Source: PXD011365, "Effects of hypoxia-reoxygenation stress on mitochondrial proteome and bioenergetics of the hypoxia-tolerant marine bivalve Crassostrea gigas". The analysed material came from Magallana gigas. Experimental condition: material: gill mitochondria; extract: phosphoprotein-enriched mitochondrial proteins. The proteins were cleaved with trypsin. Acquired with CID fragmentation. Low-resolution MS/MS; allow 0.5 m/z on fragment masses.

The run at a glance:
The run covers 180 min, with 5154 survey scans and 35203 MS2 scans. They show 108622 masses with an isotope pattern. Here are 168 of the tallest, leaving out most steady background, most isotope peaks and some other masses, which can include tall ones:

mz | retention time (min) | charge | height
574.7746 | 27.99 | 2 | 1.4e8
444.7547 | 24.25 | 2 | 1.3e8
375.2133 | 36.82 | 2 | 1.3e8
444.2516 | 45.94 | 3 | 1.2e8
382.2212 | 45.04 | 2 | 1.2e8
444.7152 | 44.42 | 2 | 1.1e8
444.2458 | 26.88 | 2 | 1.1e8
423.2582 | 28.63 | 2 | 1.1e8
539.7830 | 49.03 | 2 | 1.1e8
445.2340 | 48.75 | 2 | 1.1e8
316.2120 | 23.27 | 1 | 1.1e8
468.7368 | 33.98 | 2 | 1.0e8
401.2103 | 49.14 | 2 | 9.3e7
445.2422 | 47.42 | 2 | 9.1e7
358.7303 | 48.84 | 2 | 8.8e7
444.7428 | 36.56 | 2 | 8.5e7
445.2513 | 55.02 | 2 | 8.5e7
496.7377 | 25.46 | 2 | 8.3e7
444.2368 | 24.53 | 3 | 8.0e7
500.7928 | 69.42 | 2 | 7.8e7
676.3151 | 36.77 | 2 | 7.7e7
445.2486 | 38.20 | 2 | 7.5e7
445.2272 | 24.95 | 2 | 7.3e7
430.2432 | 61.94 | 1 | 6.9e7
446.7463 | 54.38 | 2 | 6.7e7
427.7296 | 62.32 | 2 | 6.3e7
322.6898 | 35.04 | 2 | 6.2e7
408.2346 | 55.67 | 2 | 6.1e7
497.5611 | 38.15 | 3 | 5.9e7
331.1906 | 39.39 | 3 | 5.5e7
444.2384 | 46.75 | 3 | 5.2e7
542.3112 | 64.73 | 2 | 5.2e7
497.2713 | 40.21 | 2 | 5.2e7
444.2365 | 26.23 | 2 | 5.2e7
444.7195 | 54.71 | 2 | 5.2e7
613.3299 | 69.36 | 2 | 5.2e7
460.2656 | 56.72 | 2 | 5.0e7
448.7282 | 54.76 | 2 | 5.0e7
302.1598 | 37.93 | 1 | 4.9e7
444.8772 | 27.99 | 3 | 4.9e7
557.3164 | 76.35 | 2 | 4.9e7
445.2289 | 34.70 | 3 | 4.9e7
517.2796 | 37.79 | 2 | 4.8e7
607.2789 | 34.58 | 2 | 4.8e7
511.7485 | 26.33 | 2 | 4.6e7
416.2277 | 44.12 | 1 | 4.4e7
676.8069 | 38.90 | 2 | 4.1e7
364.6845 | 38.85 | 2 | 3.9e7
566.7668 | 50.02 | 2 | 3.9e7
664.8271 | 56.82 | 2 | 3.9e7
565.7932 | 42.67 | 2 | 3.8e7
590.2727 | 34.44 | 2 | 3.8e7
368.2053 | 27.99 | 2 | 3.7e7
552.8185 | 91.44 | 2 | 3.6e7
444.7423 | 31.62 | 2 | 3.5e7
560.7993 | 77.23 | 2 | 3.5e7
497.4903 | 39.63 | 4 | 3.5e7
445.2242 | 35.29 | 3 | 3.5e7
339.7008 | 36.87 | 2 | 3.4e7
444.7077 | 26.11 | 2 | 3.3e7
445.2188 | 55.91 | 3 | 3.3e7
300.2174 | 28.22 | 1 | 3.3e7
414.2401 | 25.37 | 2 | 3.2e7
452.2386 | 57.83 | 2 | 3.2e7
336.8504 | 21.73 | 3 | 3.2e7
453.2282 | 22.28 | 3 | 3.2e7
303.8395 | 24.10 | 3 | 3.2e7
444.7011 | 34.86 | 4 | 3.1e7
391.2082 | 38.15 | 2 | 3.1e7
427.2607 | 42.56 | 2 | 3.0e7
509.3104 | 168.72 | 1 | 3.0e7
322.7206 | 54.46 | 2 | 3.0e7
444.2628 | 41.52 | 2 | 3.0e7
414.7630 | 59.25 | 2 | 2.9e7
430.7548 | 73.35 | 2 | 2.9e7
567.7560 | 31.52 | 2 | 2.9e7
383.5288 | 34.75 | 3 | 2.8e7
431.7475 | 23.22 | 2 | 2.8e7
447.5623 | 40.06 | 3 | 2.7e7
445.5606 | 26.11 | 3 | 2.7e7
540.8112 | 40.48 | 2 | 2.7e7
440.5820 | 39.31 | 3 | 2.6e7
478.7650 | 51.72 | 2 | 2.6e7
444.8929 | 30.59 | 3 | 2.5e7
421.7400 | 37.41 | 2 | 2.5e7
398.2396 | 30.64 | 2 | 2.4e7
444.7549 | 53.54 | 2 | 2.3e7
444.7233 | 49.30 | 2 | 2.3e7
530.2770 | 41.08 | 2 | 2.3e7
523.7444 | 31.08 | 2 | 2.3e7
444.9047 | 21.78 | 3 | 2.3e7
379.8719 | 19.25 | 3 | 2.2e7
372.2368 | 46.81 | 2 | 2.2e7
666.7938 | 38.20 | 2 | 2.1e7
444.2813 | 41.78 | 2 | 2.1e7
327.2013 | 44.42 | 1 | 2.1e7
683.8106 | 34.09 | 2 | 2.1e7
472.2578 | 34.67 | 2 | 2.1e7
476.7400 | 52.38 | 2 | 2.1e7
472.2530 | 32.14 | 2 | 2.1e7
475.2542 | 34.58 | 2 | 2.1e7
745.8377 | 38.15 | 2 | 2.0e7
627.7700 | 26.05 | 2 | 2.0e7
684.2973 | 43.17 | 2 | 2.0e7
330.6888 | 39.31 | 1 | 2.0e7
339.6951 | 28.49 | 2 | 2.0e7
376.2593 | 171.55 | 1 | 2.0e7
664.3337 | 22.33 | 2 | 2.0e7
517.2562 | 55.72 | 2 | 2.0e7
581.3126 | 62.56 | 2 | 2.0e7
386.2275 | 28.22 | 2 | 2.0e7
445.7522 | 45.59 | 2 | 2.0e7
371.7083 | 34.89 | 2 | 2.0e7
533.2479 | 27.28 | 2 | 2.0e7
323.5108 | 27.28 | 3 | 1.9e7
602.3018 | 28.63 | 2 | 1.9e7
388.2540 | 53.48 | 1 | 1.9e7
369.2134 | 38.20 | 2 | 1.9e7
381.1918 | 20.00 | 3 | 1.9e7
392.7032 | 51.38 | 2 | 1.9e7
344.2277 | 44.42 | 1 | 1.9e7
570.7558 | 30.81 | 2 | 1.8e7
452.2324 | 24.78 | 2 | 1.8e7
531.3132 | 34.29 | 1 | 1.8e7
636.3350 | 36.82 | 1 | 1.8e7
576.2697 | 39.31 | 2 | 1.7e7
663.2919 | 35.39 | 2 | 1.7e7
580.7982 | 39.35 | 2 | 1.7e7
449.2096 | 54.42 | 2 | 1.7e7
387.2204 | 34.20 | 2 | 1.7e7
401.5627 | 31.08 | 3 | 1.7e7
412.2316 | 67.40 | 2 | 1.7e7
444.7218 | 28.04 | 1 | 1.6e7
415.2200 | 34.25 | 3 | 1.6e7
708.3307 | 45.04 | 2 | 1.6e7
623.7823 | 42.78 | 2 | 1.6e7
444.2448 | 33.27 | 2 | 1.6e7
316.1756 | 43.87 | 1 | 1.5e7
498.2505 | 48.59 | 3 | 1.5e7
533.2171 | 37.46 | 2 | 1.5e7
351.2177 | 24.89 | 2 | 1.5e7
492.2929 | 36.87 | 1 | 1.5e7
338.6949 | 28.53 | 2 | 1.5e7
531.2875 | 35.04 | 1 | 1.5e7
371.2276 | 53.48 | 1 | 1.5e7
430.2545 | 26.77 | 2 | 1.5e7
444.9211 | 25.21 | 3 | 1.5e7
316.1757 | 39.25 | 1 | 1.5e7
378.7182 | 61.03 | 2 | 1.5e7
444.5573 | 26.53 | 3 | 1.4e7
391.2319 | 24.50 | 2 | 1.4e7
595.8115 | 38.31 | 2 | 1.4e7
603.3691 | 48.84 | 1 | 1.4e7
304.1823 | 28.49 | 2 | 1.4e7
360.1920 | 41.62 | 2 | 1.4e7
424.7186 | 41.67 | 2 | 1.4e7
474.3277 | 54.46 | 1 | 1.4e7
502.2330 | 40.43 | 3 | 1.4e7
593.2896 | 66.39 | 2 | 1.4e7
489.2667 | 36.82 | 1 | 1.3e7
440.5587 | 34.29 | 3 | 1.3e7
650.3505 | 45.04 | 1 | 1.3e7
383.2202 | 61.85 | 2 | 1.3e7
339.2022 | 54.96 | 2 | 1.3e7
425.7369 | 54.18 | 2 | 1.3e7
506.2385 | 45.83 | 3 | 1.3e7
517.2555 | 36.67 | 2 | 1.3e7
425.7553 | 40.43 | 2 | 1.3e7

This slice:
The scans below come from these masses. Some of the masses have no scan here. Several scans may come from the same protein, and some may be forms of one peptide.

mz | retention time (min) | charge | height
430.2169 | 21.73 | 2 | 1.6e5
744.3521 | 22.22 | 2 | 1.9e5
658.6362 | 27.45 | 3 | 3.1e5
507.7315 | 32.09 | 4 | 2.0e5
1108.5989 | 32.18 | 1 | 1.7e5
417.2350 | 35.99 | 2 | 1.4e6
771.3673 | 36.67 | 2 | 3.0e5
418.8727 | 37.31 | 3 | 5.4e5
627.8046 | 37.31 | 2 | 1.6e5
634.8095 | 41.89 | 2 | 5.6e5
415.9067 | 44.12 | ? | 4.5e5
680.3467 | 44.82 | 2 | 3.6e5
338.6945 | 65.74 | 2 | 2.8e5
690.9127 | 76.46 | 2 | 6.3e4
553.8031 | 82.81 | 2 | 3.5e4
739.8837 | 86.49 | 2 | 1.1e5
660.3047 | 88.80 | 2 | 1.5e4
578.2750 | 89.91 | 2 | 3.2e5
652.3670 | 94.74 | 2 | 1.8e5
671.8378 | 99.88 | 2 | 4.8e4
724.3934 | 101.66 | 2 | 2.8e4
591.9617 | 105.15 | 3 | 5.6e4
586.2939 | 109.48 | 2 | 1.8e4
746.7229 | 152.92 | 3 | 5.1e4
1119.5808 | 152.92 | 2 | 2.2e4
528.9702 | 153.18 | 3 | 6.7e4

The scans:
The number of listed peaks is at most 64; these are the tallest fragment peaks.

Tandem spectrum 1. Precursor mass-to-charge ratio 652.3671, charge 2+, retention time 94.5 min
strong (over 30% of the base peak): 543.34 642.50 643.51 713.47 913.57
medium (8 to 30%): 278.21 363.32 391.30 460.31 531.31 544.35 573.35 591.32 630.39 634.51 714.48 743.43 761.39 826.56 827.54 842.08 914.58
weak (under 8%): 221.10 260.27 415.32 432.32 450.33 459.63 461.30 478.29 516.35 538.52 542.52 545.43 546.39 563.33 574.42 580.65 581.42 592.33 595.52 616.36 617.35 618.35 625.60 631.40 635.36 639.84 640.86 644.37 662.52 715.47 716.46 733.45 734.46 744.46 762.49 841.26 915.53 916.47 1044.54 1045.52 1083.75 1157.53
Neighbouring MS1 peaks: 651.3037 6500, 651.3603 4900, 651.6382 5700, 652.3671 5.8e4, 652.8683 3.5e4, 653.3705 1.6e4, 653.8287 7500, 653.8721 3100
Ranked matches:
#1 YGGLSIAVPGEIK (high, 99%)
Interpreted peaks: 221.10 b2, 260.27 y2, 278.21 b3, 363.32 a4, 391.30 b4, 450.33 a5, 460.31 b5-18, 478.29 b5, 542.52 y11^2, 543.34 y5, 544.35 y5 iso1, 563.33 a6, 573.35 b6-18, 574.42 b6-18 iso1, 591.32 b6, 592.33 b6 iso1, 642.50 y6, 662.52 b7, 713.47 y7, 714.48 y7 iso1, 733.45 a8, 743.43 b8-18, 744.46 b8-18 iso1, 761.39 b8, 762.49 b8 iso1, 826.56 y8, 827.54 y8 iso1, 913.57 y9, 914.58 y9 iso1, 915.53 b10, 916.47 b10 iso1, 1044.54 b11, 1045.52 b11 iso1, 1083.75 y11, 1157.53 b12

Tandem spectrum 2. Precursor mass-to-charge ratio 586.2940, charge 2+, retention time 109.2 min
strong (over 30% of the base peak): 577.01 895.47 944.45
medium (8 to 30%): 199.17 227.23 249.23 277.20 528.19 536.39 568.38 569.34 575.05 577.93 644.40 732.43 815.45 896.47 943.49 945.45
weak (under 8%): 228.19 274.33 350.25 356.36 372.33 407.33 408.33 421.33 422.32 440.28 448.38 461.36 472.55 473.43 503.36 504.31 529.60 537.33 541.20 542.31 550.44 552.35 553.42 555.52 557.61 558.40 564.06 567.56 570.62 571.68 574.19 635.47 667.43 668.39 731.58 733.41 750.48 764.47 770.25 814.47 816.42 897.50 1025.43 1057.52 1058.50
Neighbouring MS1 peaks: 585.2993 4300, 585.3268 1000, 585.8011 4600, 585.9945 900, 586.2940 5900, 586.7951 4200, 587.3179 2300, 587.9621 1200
Ranked matches:
#1 LYYYFFQK (high, 99%)
Interpreted peaks: 249.23 a2, 277.20 b2, 440.28 b3, 552.35 y4-17, 569.34 y4, 577.01 precursor-18^2, 732.43 y5, 733.41 y5 iso1, 750.48 b5, 895.47 y6, 896.47 y6 iso1, 897.50 b6, 1025.43 b7, 1058.50 y7

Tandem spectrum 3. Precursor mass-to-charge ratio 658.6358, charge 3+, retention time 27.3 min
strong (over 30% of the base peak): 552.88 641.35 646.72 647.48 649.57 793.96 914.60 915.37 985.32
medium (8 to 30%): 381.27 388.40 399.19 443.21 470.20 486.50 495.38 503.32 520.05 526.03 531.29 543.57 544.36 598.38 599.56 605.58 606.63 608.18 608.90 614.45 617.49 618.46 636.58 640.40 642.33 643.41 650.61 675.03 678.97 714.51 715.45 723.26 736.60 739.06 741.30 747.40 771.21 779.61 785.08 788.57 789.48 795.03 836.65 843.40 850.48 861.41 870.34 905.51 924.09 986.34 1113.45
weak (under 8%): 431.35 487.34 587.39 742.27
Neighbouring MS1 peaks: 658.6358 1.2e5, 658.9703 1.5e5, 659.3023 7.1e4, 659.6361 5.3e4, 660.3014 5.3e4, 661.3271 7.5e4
Ranked matches: not identified

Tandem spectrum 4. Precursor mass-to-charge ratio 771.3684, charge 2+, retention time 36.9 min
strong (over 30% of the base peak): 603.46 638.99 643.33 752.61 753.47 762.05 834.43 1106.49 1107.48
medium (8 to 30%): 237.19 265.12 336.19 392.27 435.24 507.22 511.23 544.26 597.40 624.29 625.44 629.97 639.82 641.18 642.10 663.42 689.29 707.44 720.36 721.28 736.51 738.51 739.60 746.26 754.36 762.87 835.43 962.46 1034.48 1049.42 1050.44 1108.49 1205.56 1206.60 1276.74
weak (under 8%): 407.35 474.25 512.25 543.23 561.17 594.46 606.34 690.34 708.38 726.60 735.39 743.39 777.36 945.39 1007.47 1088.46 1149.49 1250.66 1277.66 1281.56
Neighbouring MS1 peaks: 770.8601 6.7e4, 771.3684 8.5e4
Ranked matches:
#1 TYAVGSQGGGGVDTSGK at M+1 (fairly high, 90%)
Interpreted peaks: 237.19 a2, 265.12 b2, 336.19 b3, 392.27 y4, 407.35 a4, 435.24 b4, 474.25 b5-18, 507.22 y5, 561.17 b6-18, 594.46 y14-18^2, 603.46 y14^2, 606.34 y6, 629.97 y15-18^2, 638.99 y15^2, 663.42 y7, 689.29 b7-18, 707.44 b7, 708.38 b7 iso1, 720.36 y8, 721.28 y8 iso1, 746.26 b8-18, 762.05 precursor-18^2, 777.36 y9, 834.43 y10, 835.43 y10 iso1, 945.39 y11-17, 962.46 y11, 1034.48 b12, 1049.42 y12, 1050.44 y12 iso1, 1088.46 y13-18, 1106.49 y13, 1107.48 y13 iso1, 1149.49 b13, 1205.56 y14, 1206.60 y14 iso1, 1250.66 b14, 1276.74 y15, 1277.66 y15 iso1

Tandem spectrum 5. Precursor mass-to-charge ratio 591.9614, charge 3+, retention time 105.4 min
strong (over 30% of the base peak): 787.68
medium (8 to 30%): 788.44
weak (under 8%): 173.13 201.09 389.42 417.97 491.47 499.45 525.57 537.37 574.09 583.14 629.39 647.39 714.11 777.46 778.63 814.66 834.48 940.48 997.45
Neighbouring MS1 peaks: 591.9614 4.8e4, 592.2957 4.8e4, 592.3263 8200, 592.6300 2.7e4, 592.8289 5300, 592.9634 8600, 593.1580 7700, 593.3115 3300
Ranked matches:
#1 SIFDKSDFGPYEIQK (high, 99%)
Interpreted peaks: 173.13 a2, 201.09 b2, 389.42 y6^2, 417.97 y7^2, 647.39 y11-18^2, 714.11 y12^2, 777.46 y6, 778.63 y13-18^2, 787.68 y13^2, 834.48 y7, 940.48 b8, 997.45 b9

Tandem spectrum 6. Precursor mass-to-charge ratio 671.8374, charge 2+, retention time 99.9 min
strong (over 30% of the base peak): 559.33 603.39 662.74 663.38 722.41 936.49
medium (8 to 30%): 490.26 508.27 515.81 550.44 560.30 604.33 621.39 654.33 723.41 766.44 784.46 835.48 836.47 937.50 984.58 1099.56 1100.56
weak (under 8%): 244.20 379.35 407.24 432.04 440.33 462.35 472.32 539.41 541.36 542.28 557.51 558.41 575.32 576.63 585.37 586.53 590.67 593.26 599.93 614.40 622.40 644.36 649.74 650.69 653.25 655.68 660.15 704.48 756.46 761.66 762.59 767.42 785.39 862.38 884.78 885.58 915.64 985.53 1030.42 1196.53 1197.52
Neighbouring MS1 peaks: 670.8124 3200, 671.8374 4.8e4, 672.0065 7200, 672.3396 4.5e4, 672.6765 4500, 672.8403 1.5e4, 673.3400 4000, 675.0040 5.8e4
Ranked matches:
#1 SGVYTIYPWEK (high, 99%)
Interpreted peaks: 244.20 b3, 407.24 b4, 462.35 y3, 490.26 b5-18, 508.27 b5, 550.44 y8^2, 559.33 y4, 560.30 y4 iso1, 599.93 y9^2, 603.39 b6-18, 604.33 b6-18 iso1, 621.39 b6, 622.40 b6 iso1, 662.74 precursor-18^2, 704.48 y5-18, 722.41 y5, 723.41 y5 iso1, 756.46 a7, 766.44 b7-18, 767.42 b7-18 iso1, 784.46 b7, 785.39 b7 iso1, 835.48 y6, 836.47 y6 iso1, 936.49 y7, 937.50 y7 iso1, 1099.56 y8, 1100.56 y8 iso1, 1196.53 b10, 1197.52 b10 iso1

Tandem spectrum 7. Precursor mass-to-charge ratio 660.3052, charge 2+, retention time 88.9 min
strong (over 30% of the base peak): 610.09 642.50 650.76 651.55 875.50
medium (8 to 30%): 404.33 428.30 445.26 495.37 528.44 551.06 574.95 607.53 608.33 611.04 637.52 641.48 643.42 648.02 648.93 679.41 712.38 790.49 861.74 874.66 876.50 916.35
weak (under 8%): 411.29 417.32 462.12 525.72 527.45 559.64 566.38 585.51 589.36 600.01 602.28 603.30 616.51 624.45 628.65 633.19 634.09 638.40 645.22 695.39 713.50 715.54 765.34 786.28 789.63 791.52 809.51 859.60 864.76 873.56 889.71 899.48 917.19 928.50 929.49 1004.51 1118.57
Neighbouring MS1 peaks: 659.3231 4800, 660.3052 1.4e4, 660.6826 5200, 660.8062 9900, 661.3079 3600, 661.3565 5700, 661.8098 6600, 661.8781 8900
Ranked matches:
#1 SNNEPVAGFFTH (high, 99%)
Interpreted peaks: 404.33 y3, 417.32 a4, 428.30 b4-17, 445.26 b4, 608.33 y5, 641.48 b6, 651.55 precursor-18^2, 679.41 y6, 695.39 b7-17, 712.38 b7, 713.50 b7 iso1, 875.50 y8, 876.50 y8 iso1, 899.48 b9-17, 916.35 b9, 917.19 b9 iso1, 1004.51 y9, 1118.57 y10

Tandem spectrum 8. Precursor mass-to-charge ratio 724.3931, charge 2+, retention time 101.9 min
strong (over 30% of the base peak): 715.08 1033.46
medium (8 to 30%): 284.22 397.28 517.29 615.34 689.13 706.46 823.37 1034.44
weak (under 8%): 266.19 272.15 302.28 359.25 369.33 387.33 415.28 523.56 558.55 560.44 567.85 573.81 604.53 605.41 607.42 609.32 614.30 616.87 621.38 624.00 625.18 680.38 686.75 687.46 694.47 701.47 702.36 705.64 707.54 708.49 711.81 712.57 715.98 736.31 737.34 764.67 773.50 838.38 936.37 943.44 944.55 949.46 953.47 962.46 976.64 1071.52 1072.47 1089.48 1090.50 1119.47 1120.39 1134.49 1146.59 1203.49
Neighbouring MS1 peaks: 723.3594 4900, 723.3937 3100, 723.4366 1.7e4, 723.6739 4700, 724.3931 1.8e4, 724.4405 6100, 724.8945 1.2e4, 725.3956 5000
Ranked matches:
#1 LSTLPLSDYVSPR (high, 99%)
Interpreted peaks: 272.15 y2, 284.22 b3-18, 302.28 b3, 359.25 y3, 387.33 a4, 397.28 b4-18, 415.28 b4, 517.29 y9^2, 607.42 b6-18, 615.34 y11-18^2, 621.38 y5, 694.47 b7-18, 712.57 b7, 715.08 precursor-18^2, 736.31 y6, 823.37 y7, 936.37 y8, 1033.46 y9, 1034.44 y9 iso1, 1071.52 b10-18, 1072.47 b10-18 iso1, 1089.48 b10, 1090.50 b10 iso1, 1146.59 y10

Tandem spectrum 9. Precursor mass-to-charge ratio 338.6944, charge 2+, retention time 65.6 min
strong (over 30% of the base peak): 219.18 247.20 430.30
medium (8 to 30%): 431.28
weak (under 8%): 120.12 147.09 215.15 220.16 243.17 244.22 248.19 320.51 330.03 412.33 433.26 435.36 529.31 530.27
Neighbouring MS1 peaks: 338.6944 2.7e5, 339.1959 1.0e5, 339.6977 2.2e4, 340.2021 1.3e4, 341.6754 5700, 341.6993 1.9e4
Ranked matches: no reliable match

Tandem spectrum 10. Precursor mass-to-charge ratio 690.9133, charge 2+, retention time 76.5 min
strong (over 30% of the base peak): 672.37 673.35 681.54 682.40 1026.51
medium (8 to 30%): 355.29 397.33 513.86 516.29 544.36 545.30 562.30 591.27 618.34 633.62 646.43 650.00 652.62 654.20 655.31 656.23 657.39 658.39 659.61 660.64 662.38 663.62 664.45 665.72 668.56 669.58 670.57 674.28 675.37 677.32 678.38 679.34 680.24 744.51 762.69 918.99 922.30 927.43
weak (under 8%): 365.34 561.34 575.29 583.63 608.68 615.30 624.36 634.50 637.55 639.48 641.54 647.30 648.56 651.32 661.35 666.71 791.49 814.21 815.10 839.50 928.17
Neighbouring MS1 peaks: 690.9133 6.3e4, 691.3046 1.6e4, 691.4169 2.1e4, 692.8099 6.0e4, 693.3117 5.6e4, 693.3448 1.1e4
Ranked matches: unassigned

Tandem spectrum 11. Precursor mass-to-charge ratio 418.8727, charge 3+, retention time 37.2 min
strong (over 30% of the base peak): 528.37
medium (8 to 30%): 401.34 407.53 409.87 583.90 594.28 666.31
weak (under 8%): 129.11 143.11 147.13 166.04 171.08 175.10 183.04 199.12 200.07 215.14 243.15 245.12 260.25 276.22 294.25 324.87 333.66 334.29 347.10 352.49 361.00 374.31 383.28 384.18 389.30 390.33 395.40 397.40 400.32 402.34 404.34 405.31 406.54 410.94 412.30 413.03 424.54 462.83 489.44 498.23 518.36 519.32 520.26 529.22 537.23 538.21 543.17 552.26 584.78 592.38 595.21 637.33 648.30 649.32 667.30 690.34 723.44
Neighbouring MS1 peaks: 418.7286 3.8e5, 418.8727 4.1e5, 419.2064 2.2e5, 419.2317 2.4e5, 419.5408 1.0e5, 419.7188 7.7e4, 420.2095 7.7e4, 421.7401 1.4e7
Ranked matches:
#1 AQMDKEYELK (high, 99%)
Interpreted peaks: 200.07 b2, 260.25 y2, 389.30 y3, 405.31 y6^2, 462.83 y7^2, 498.23 b8^2, 528.37 y8^2, 552.26 y4, 592.38 y9^2

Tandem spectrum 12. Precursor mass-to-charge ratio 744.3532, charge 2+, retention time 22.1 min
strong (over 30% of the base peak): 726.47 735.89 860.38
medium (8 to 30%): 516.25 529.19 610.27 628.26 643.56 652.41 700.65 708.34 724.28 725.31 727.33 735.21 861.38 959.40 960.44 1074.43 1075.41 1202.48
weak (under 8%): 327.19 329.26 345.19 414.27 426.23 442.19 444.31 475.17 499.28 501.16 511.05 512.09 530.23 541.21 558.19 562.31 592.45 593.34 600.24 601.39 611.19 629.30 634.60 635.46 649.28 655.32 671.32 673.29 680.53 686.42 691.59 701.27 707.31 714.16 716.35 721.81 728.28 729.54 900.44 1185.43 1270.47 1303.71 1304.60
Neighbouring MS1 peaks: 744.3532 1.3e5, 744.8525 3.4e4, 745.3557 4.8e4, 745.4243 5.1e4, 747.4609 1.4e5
Ranked matches:
#1 SPTQDVNPSSQEAK (high, 99%)
Interpreted peaks: 414.27 b4, 475.17 y4, 501.16 a5, 512.09 b5-17, 529.19 b5, 530.23 b5 iso1, 562.31 y5, 600.24 a6, 610.27 b6-18, 628.26 b6, 629.30 b6 iso1, 649.28 y6, 652.41 y12^2, 700.65 y13^2, 724.28 b7-18, 725.31 b7-17, 735.21 precursor-18^2, 860.38 y8, 861.38 y8 iso1, 959.40 y9, 960.44 y9 iso1, 1074.43 y10, 1075.41 y10 iso1, 1185.43 y11-17, 1202.48 y11, 1270.47 b12, 1303.71 y12, 1304.60 y12 iso1

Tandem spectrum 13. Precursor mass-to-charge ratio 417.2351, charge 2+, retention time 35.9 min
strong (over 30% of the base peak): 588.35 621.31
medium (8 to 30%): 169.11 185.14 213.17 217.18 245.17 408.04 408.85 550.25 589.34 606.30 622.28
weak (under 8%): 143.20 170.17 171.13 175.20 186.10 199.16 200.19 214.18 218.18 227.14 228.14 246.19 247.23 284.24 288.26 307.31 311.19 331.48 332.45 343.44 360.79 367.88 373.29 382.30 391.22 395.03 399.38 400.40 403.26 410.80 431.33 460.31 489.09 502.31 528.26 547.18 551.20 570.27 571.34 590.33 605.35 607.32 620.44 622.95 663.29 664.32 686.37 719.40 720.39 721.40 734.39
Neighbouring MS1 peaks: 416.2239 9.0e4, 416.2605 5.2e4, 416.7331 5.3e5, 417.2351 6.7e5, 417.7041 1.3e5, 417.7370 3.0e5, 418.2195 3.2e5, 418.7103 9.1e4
Ranked matches:
#1 VIAFNNR (medium, 70%)
#2 anything else (very low, 30%)
Interpreted peaks: 185.14 a2, 213.17 b2, 284.24 b3, 403.26 y3, 408.04 precursor-18^2, 550.25 y4, 621.31 y5, 622.28 y5 iso1

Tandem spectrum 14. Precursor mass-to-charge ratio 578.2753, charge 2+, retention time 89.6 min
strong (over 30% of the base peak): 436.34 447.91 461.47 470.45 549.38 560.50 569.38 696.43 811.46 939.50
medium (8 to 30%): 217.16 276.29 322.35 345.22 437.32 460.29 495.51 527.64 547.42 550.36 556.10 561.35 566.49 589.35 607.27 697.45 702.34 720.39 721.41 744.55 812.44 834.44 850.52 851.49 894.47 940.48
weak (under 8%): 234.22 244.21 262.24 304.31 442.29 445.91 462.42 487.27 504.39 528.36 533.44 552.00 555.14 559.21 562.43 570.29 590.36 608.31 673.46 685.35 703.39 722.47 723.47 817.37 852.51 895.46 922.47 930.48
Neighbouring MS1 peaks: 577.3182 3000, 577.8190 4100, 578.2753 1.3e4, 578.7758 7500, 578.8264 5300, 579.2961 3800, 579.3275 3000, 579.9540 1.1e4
Ranked matches:
#1 TDQDFINFR (high, 99%)
Interpreted peaks: 217.16 b2, 304.31 y2-18, 322.35 y2, 345.22 b3, 436.34 y3, 437.32 y3 iso1, 442.29 b4-18, 460.29 b4, 470.45 y7^2, 549.38 y4, 550.36 y4 iso1, 569.38 precursor-18^2, 589.35 b5-18, 607.27 b5, 608.31 b5 iso1, 696.43 y5, 697.45 y5 iso1, 702.34 b6-18, 720.39 b6, 721.41 b6 iso1, 811.46 y6, 812.44 y6 iso1, 817.37 b7-17, 834.44 b7, 922.47 y7-17, 939.50 y7, 940.48 y7 iso1

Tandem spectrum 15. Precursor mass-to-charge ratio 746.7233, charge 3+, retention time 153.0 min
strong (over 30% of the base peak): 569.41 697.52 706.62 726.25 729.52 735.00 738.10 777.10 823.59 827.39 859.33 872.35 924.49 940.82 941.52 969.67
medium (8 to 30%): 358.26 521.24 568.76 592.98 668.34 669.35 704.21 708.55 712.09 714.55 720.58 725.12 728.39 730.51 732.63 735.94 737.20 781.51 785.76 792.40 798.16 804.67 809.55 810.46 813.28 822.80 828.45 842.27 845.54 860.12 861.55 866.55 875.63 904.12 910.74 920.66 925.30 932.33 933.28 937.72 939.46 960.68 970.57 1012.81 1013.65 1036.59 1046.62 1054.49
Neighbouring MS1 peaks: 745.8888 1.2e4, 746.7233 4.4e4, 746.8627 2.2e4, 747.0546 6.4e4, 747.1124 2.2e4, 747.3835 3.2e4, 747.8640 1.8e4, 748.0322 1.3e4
Ranked matches:
#1 QQLNEITPFIDGTLFYGPGK (fairly high, 90%)
Interpreted peaks: 358.26 y4, 521.24 y5, 592.98 b10^2, 668.34 y6, 669.35 y6 iso1, 706.62 y13^2, 726.25 b6, 729.52 b13^2, 777.10 b14-18^2, 781.51 y7, 827.39 b7, 828.45 b7 iso1, 859.33 b15^2, 924.49 b8, 925.30 b8 iso1, 939.46 y9, 940.82 b16^2, 969.67 b17^2, 1046.62 b19^2 or y19-18^2, 1054.49 y10

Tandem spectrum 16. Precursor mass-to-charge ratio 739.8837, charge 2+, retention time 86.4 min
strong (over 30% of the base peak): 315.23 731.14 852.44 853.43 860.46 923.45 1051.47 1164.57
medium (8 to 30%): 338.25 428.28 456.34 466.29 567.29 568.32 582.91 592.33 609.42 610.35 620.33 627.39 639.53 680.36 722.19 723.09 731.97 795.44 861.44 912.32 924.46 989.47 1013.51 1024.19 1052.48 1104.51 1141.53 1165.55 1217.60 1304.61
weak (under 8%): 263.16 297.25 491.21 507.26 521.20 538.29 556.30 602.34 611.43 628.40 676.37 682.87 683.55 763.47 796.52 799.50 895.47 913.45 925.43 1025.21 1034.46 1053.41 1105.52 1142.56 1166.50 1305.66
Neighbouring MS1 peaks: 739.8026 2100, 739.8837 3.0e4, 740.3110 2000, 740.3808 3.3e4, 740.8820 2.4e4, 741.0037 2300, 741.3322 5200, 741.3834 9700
Ranked matches:
#1 NSIIQAGDLTQYR (high, 99%)
Interpreted peaks: 297.25 b3-18, 315.23 b3, 338.25 y2, 428.28 b4, 466.29 y3, 538.29 b5-18, 556.30 b5, 567.29 y4, 568.32 y4 iso1, 582.91 y10^2, 609.42 b6-18, 627.39 b6, 628.40 b6 iso1, 639.53 y11^2, 680.36 y5, 682.87 y12^2, 731.14 precursor-18^2, 795.44 y6, 796.52 y6 iso1, 799.50 b8, 852.44 y7, 853.43 y7 iso1, 895.47 b9-17, 923.45 y8, 924.46 y8 iso1, 1013.51 b10, 1034.46 y9-17, 1051.47 y9, 1052.48 y9 iso1, 1141.53 b11, 1142.56 b11 iso1, 1164.57 y10, 1165.55 y10 iso1, 1304.61 b12, 1305.66 b12 iso1

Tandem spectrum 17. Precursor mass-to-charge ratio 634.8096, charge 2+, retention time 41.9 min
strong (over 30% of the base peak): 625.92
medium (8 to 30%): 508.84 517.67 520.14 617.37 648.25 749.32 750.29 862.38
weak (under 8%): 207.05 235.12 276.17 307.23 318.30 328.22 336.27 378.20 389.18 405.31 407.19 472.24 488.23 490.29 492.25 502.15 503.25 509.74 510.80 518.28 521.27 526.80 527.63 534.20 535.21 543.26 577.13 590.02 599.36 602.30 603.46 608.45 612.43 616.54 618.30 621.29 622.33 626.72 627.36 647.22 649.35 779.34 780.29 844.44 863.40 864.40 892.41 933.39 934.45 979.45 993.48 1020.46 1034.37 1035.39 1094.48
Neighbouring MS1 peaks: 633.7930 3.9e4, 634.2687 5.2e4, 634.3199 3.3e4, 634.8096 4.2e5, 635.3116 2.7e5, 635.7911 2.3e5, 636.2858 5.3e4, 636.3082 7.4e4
Ranked matches:
#1 AYTALTNEETR (high, 99%)
Interpreted peaks: 389.18 b4-18, 405.31 y3, 492.25 a5, 502.15 b5-18, 503.25 b5-18 iso1, 508.84 y9-18^2, 517.67 y9^2, 520.14 b5, 521.27 b5 iso1, 534.20 y4, 535.21 y4 iso1, 599.36 y10^2, 621.29 b6, 622.33 b6 iso1, 625.92 precursor-18^2, 648.25 y5, 649.35 y5 iso1, 749.32 y6, 750.29 y6 iso1, 862.38 y7, 863.40 y7 iso1, 933.39 y8, 934.45 y8 iso1, 1034.37 y9, 1035.39 y9 iso1

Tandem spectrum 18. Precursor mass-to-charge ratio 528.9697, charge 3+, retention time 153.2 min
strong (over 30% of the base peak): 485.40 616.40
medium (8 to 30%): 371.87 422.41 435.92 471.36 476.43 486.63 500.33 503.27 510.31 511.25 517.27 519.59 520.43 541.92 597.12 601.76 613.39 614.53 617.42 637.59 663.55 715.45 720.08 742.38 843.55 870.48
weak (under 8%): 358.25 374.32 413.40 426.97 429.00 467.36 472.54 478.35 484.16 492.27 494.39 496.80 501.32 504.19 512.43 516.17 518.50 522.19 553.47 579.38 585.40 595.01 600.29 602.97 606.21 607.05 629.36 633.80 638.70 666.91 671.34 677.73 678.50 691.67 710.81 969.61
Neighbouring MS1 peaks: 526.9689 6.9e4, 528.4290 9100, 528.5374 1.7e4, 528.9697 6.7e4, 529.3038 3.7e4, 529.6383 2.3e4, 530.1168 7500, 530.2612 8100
Ranked matches:
#1 TREIIEQVLENIK (high, 99%)
Interpreted peaks: 358.25 y6^2, 371.87 b6^2, 374.32 y3, 422.41 y7^2, 435.92 b7^2, 476.43 b8-18^2, 485.40 b8^2, 500.33 b4, 503.27 y4, 504.19 y4 iso1, 541.92 b9^2, 613.39 b5, 614.53 b5 iso1, 616.40 y5, 617.42 y5 iso1, 663.55 b11^2, 715.45 y6, 720.08 b12^2, 742.38 b6, 843.55 y7, 870.48 b7, 969.61 b8

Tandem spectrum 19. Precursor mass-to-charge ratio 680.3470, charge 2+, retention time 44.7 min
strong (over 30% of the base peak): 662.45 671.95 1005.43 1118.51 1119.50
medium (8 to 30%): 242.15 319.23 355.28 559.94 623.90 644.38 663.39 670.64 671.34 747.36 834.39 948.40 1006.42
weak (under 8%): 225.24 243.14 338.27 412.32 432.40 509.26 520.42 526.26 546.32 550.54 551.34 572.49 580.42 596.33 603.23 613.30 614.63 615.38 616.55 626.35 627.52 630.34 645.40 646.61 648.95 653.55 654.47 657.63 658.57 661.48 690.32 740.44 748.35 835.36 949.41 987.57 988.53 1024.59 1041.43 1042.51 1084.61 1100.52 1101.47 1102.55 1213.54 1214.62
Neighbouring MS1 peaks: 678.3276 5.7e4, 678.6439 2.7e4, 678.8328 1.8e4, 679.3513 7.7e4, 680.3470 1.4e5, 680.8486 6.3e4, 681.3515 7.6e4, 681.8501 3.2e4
Ranked matches:
#1 IQIGNSGSGNIGDK (high, 99%)
Interpreted peaks: 225.24 b2-17, 242.15 b2, 319.23 y3, 338.27 b3-17, 355.28 b3, 412.32 b4, 509.26 b5-17, 526.26 b5, 546.32 y5, 559.94 y12^2, 596.33 b6-17, 603.23 y6, 613.30 b6, 623.90 y13^2, 671.34 precursor-18^2, 690.32 y7, 740.44 b8-17, 747.36 y8, 748.35 y8 iso1, 834.39 y9, 835.36 y9 iso1, 948.40 y10, 949.41 y10 iso1, 1005.43 y11, 1006.42 y11 iso1, 1024.59 b11-17, 1041.43 b11, 1042.51 b11 iso1, 1100.52 y12-18, 1101.47 y12-17, 1102.55 y12-17 iso1, 1118.51 y12, 1119.50 y12 iso1, 1213.54 b13, 1214.62 b13 iso1

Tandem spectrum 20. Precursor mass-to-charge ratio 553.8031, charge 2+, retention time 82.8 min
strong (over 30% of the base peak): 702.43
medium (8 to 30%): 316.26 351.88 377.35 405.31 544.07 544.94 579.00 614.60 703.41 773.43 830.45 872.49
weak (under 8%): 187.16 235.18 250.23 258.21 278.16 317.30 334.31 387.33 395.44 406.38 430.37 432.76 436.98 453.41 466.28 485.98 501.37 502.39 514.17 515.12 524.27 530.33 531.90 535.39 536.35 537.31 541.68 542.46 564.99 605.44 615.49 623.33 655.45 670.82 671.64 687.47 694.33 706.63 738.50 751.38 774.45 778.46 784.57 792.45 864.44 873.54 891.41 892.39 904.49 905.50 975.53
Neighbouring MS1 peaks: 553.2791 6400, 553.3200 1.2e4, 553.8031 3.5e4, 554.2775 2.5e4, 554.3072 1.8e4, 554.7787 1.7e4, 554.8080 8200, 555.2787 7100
Ranked matches:
#1 FSVAPPGLYR (fairly high, 90%)
Interpreted peaks: 235.18 b2, 316.26 b3-18, 334.31 b3, 351.88 y6^2, 377.35 a4, 405.31 b4, 406.38 b4 iso1, 605.44 y5, 702.43 y6, 703.41 y6 iso1, 751.38 b8-18, 773.43 y7, 774.45 y7 iso1, 872.49 y8, 873.54 y8 iso1, 904.49 a9

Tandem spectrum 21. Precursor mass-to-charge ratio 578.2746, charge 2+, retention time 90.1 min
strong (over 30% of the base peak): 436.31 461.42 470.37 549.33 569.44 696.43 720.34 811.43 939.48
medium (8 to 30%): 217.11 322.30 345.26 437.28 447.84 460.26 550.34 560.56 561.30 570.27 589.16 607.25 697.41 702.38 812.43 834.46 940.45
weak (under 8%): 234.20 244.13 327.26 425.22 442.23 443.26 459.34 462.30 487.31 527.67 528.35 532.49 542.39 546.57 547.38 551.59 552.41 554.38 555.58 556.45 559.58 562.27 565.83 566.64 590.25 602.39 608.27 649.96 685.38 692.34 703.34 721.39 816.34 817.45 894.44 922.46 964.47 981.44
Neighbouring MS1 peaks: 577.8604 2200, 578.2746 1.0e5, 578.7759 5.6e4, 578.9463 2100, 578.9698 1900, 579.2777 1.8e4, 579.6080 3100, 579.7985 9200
Same precursor as scan 14. The peaks in common include that scan's b7, y2, y3, y4, y5, y6, y7 and y7^2.
Ranked matches:
#1 TDQDFINFR (high, 99%)
Interpreted peaks: 217.11 b2, 322.30 y2, 327.26 b3-18, 345.26 b3, 436.31 y3, 437.28 y3 iso1, 442.23 b4-18, 460.26 b4, 461.42 y7-18^2, 470.37 y7^2, 549.33 y4, 550.34 y4 iso1, 569.44 precursor-18^2, 589.16 b5-18, 607.25 b5, 608.27 b5 iso1, 692.34 a6, 696.43 y5, 697.41 y5 iso1, 702.38 b6-18, 720.34 b6, 721.39 b6 iso1, 811.43 y6, 812.43 y6 iso1, 816.34 b7-18, 817.45 b7-17, 834.46 b7, 922.46 y7-17, 939.48 y7, 940.45 y7 iso1, 964.47 b8-17, 981.44 b8

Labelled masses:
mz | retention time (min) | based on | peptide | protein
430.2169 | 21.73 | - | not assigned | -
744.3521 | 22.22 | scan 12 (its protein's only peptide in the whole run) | SPTQDVNPSSQEAK | histone deacetylase (A0A8W8M320) (rests on one peptide)
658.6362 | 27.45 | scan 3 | not assigned | -
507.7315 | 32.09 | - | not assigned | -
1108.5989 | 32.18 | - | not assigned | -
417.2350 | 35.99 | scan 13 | VIAFNNR (uncertain) | GTPase IMAP family member 4 (K1PF90), if the peptide is right
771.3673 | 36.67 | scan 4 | TYAVGSQGGGGVDTSGK at M+1 | Class II aldolase/adducin N-terminal domain-containing protein (A0A8W8IMS4)
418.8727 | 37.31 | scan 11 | AQMDKEYELK | GTPase IMAP family member 4 (K1PF90)
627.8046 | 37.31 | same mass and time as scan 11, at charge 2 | AQMDKEYELK | GTPase IMAP family member 4 (K1PF90)
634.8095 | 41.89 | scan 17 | AYTALTNEETR | J domain-containing protein (A0A8W8JHN9)
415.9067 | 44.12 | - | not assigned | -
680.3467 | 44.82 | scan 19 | IQIGNSGSGNIGDK | Fibrinogen C-terminal domain-containing protein (A0A8W8P013)
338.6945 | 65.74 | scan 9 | not assigned | -
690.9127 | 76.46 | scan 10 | not assigned | -
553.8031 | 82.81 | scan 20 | FSVAPPGLYR | Uncharacterized protein (A0A8W8HQ45)
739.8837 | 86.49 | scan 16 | NSIIQAGDLTQYR | Gamma-glutamyltranspeptidase 1 (A0A8W8LAC5)
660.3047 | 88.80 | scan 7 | SNNEPVAGFFTH | NIPSNAP domain-containing protein (A0A8W8KDJ3)
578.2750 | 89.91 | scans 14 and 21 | TDQDFINFR | NIPSNAP domain-containing protein (A0A8W8KDJ3)
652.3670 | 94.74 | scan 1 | YGGLSIAVPGEIK | Gamma-glutamyltranspeptidase 1 (A0A8W8LAC5)
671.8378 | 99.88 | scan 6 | SGVYTIYPWEK | Fibrinogen C-terminal domain-containing protein (A0A8W8P013)
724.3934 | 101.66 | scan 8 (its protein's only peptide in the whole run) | LSTLPLSDYVSPR | Uncharacterized protein (A0A8W8NBV4) (rests on one peptide)
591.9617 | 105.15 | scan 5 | SIFDKSDFGPYEIQK | NIPSNAP domain-containing protein (A0A8W8KDJ3)
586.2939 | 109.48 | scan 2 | LYYYFFQK | J domain-containing protein (A0A8W8JHN9)
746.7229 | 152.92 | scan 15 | QQLNEITPFIDGTLFYGPGK | NAD(P)H oxidase (H2O2-forming) (A0A8W8I9Z0)
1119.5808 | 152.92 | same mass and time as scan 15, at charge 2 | QQLNEITPFIDGTLFYGPGK | NAD(P)H oxidase (H2O2-forming) (A0A8W8I9Z0)
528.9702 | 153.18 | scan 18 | TREIIEQVLENIK | Small ribosomal subunit protein uS7 domain-containing protein (A0A8W8JC09)

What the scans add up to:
- Scans 1 and 16: 2 peptides of Gamma-glutamyltranspeptidase 1 (A0A8W8LAC5, Magallana gigas). These scans cover residues 167-179 and 290-302 of its 616 residues.
- Scans 2 and 17: 2 peptides of J domain-containing protein (A0A8W8JHN9, Magallana gigas). These scans cover residues 151-161 and 233-240 of its 772 residues.
- Scans 5, 7, 14 and 21: 3 peptides of NIPSNAP domain-containing protein (A0A8W8KDJ3, Magallana gigas). These scans cover residues 58-72, 157-165 and 226-237 of its 297 residues.
- Scans 6 and 19: 2 peptides of Fibrinogen C-terminal domain-containing protein (A0A8W8P013, Magallana gigas). These scans cover residues 115-125 and 226-239 of its 310 residues.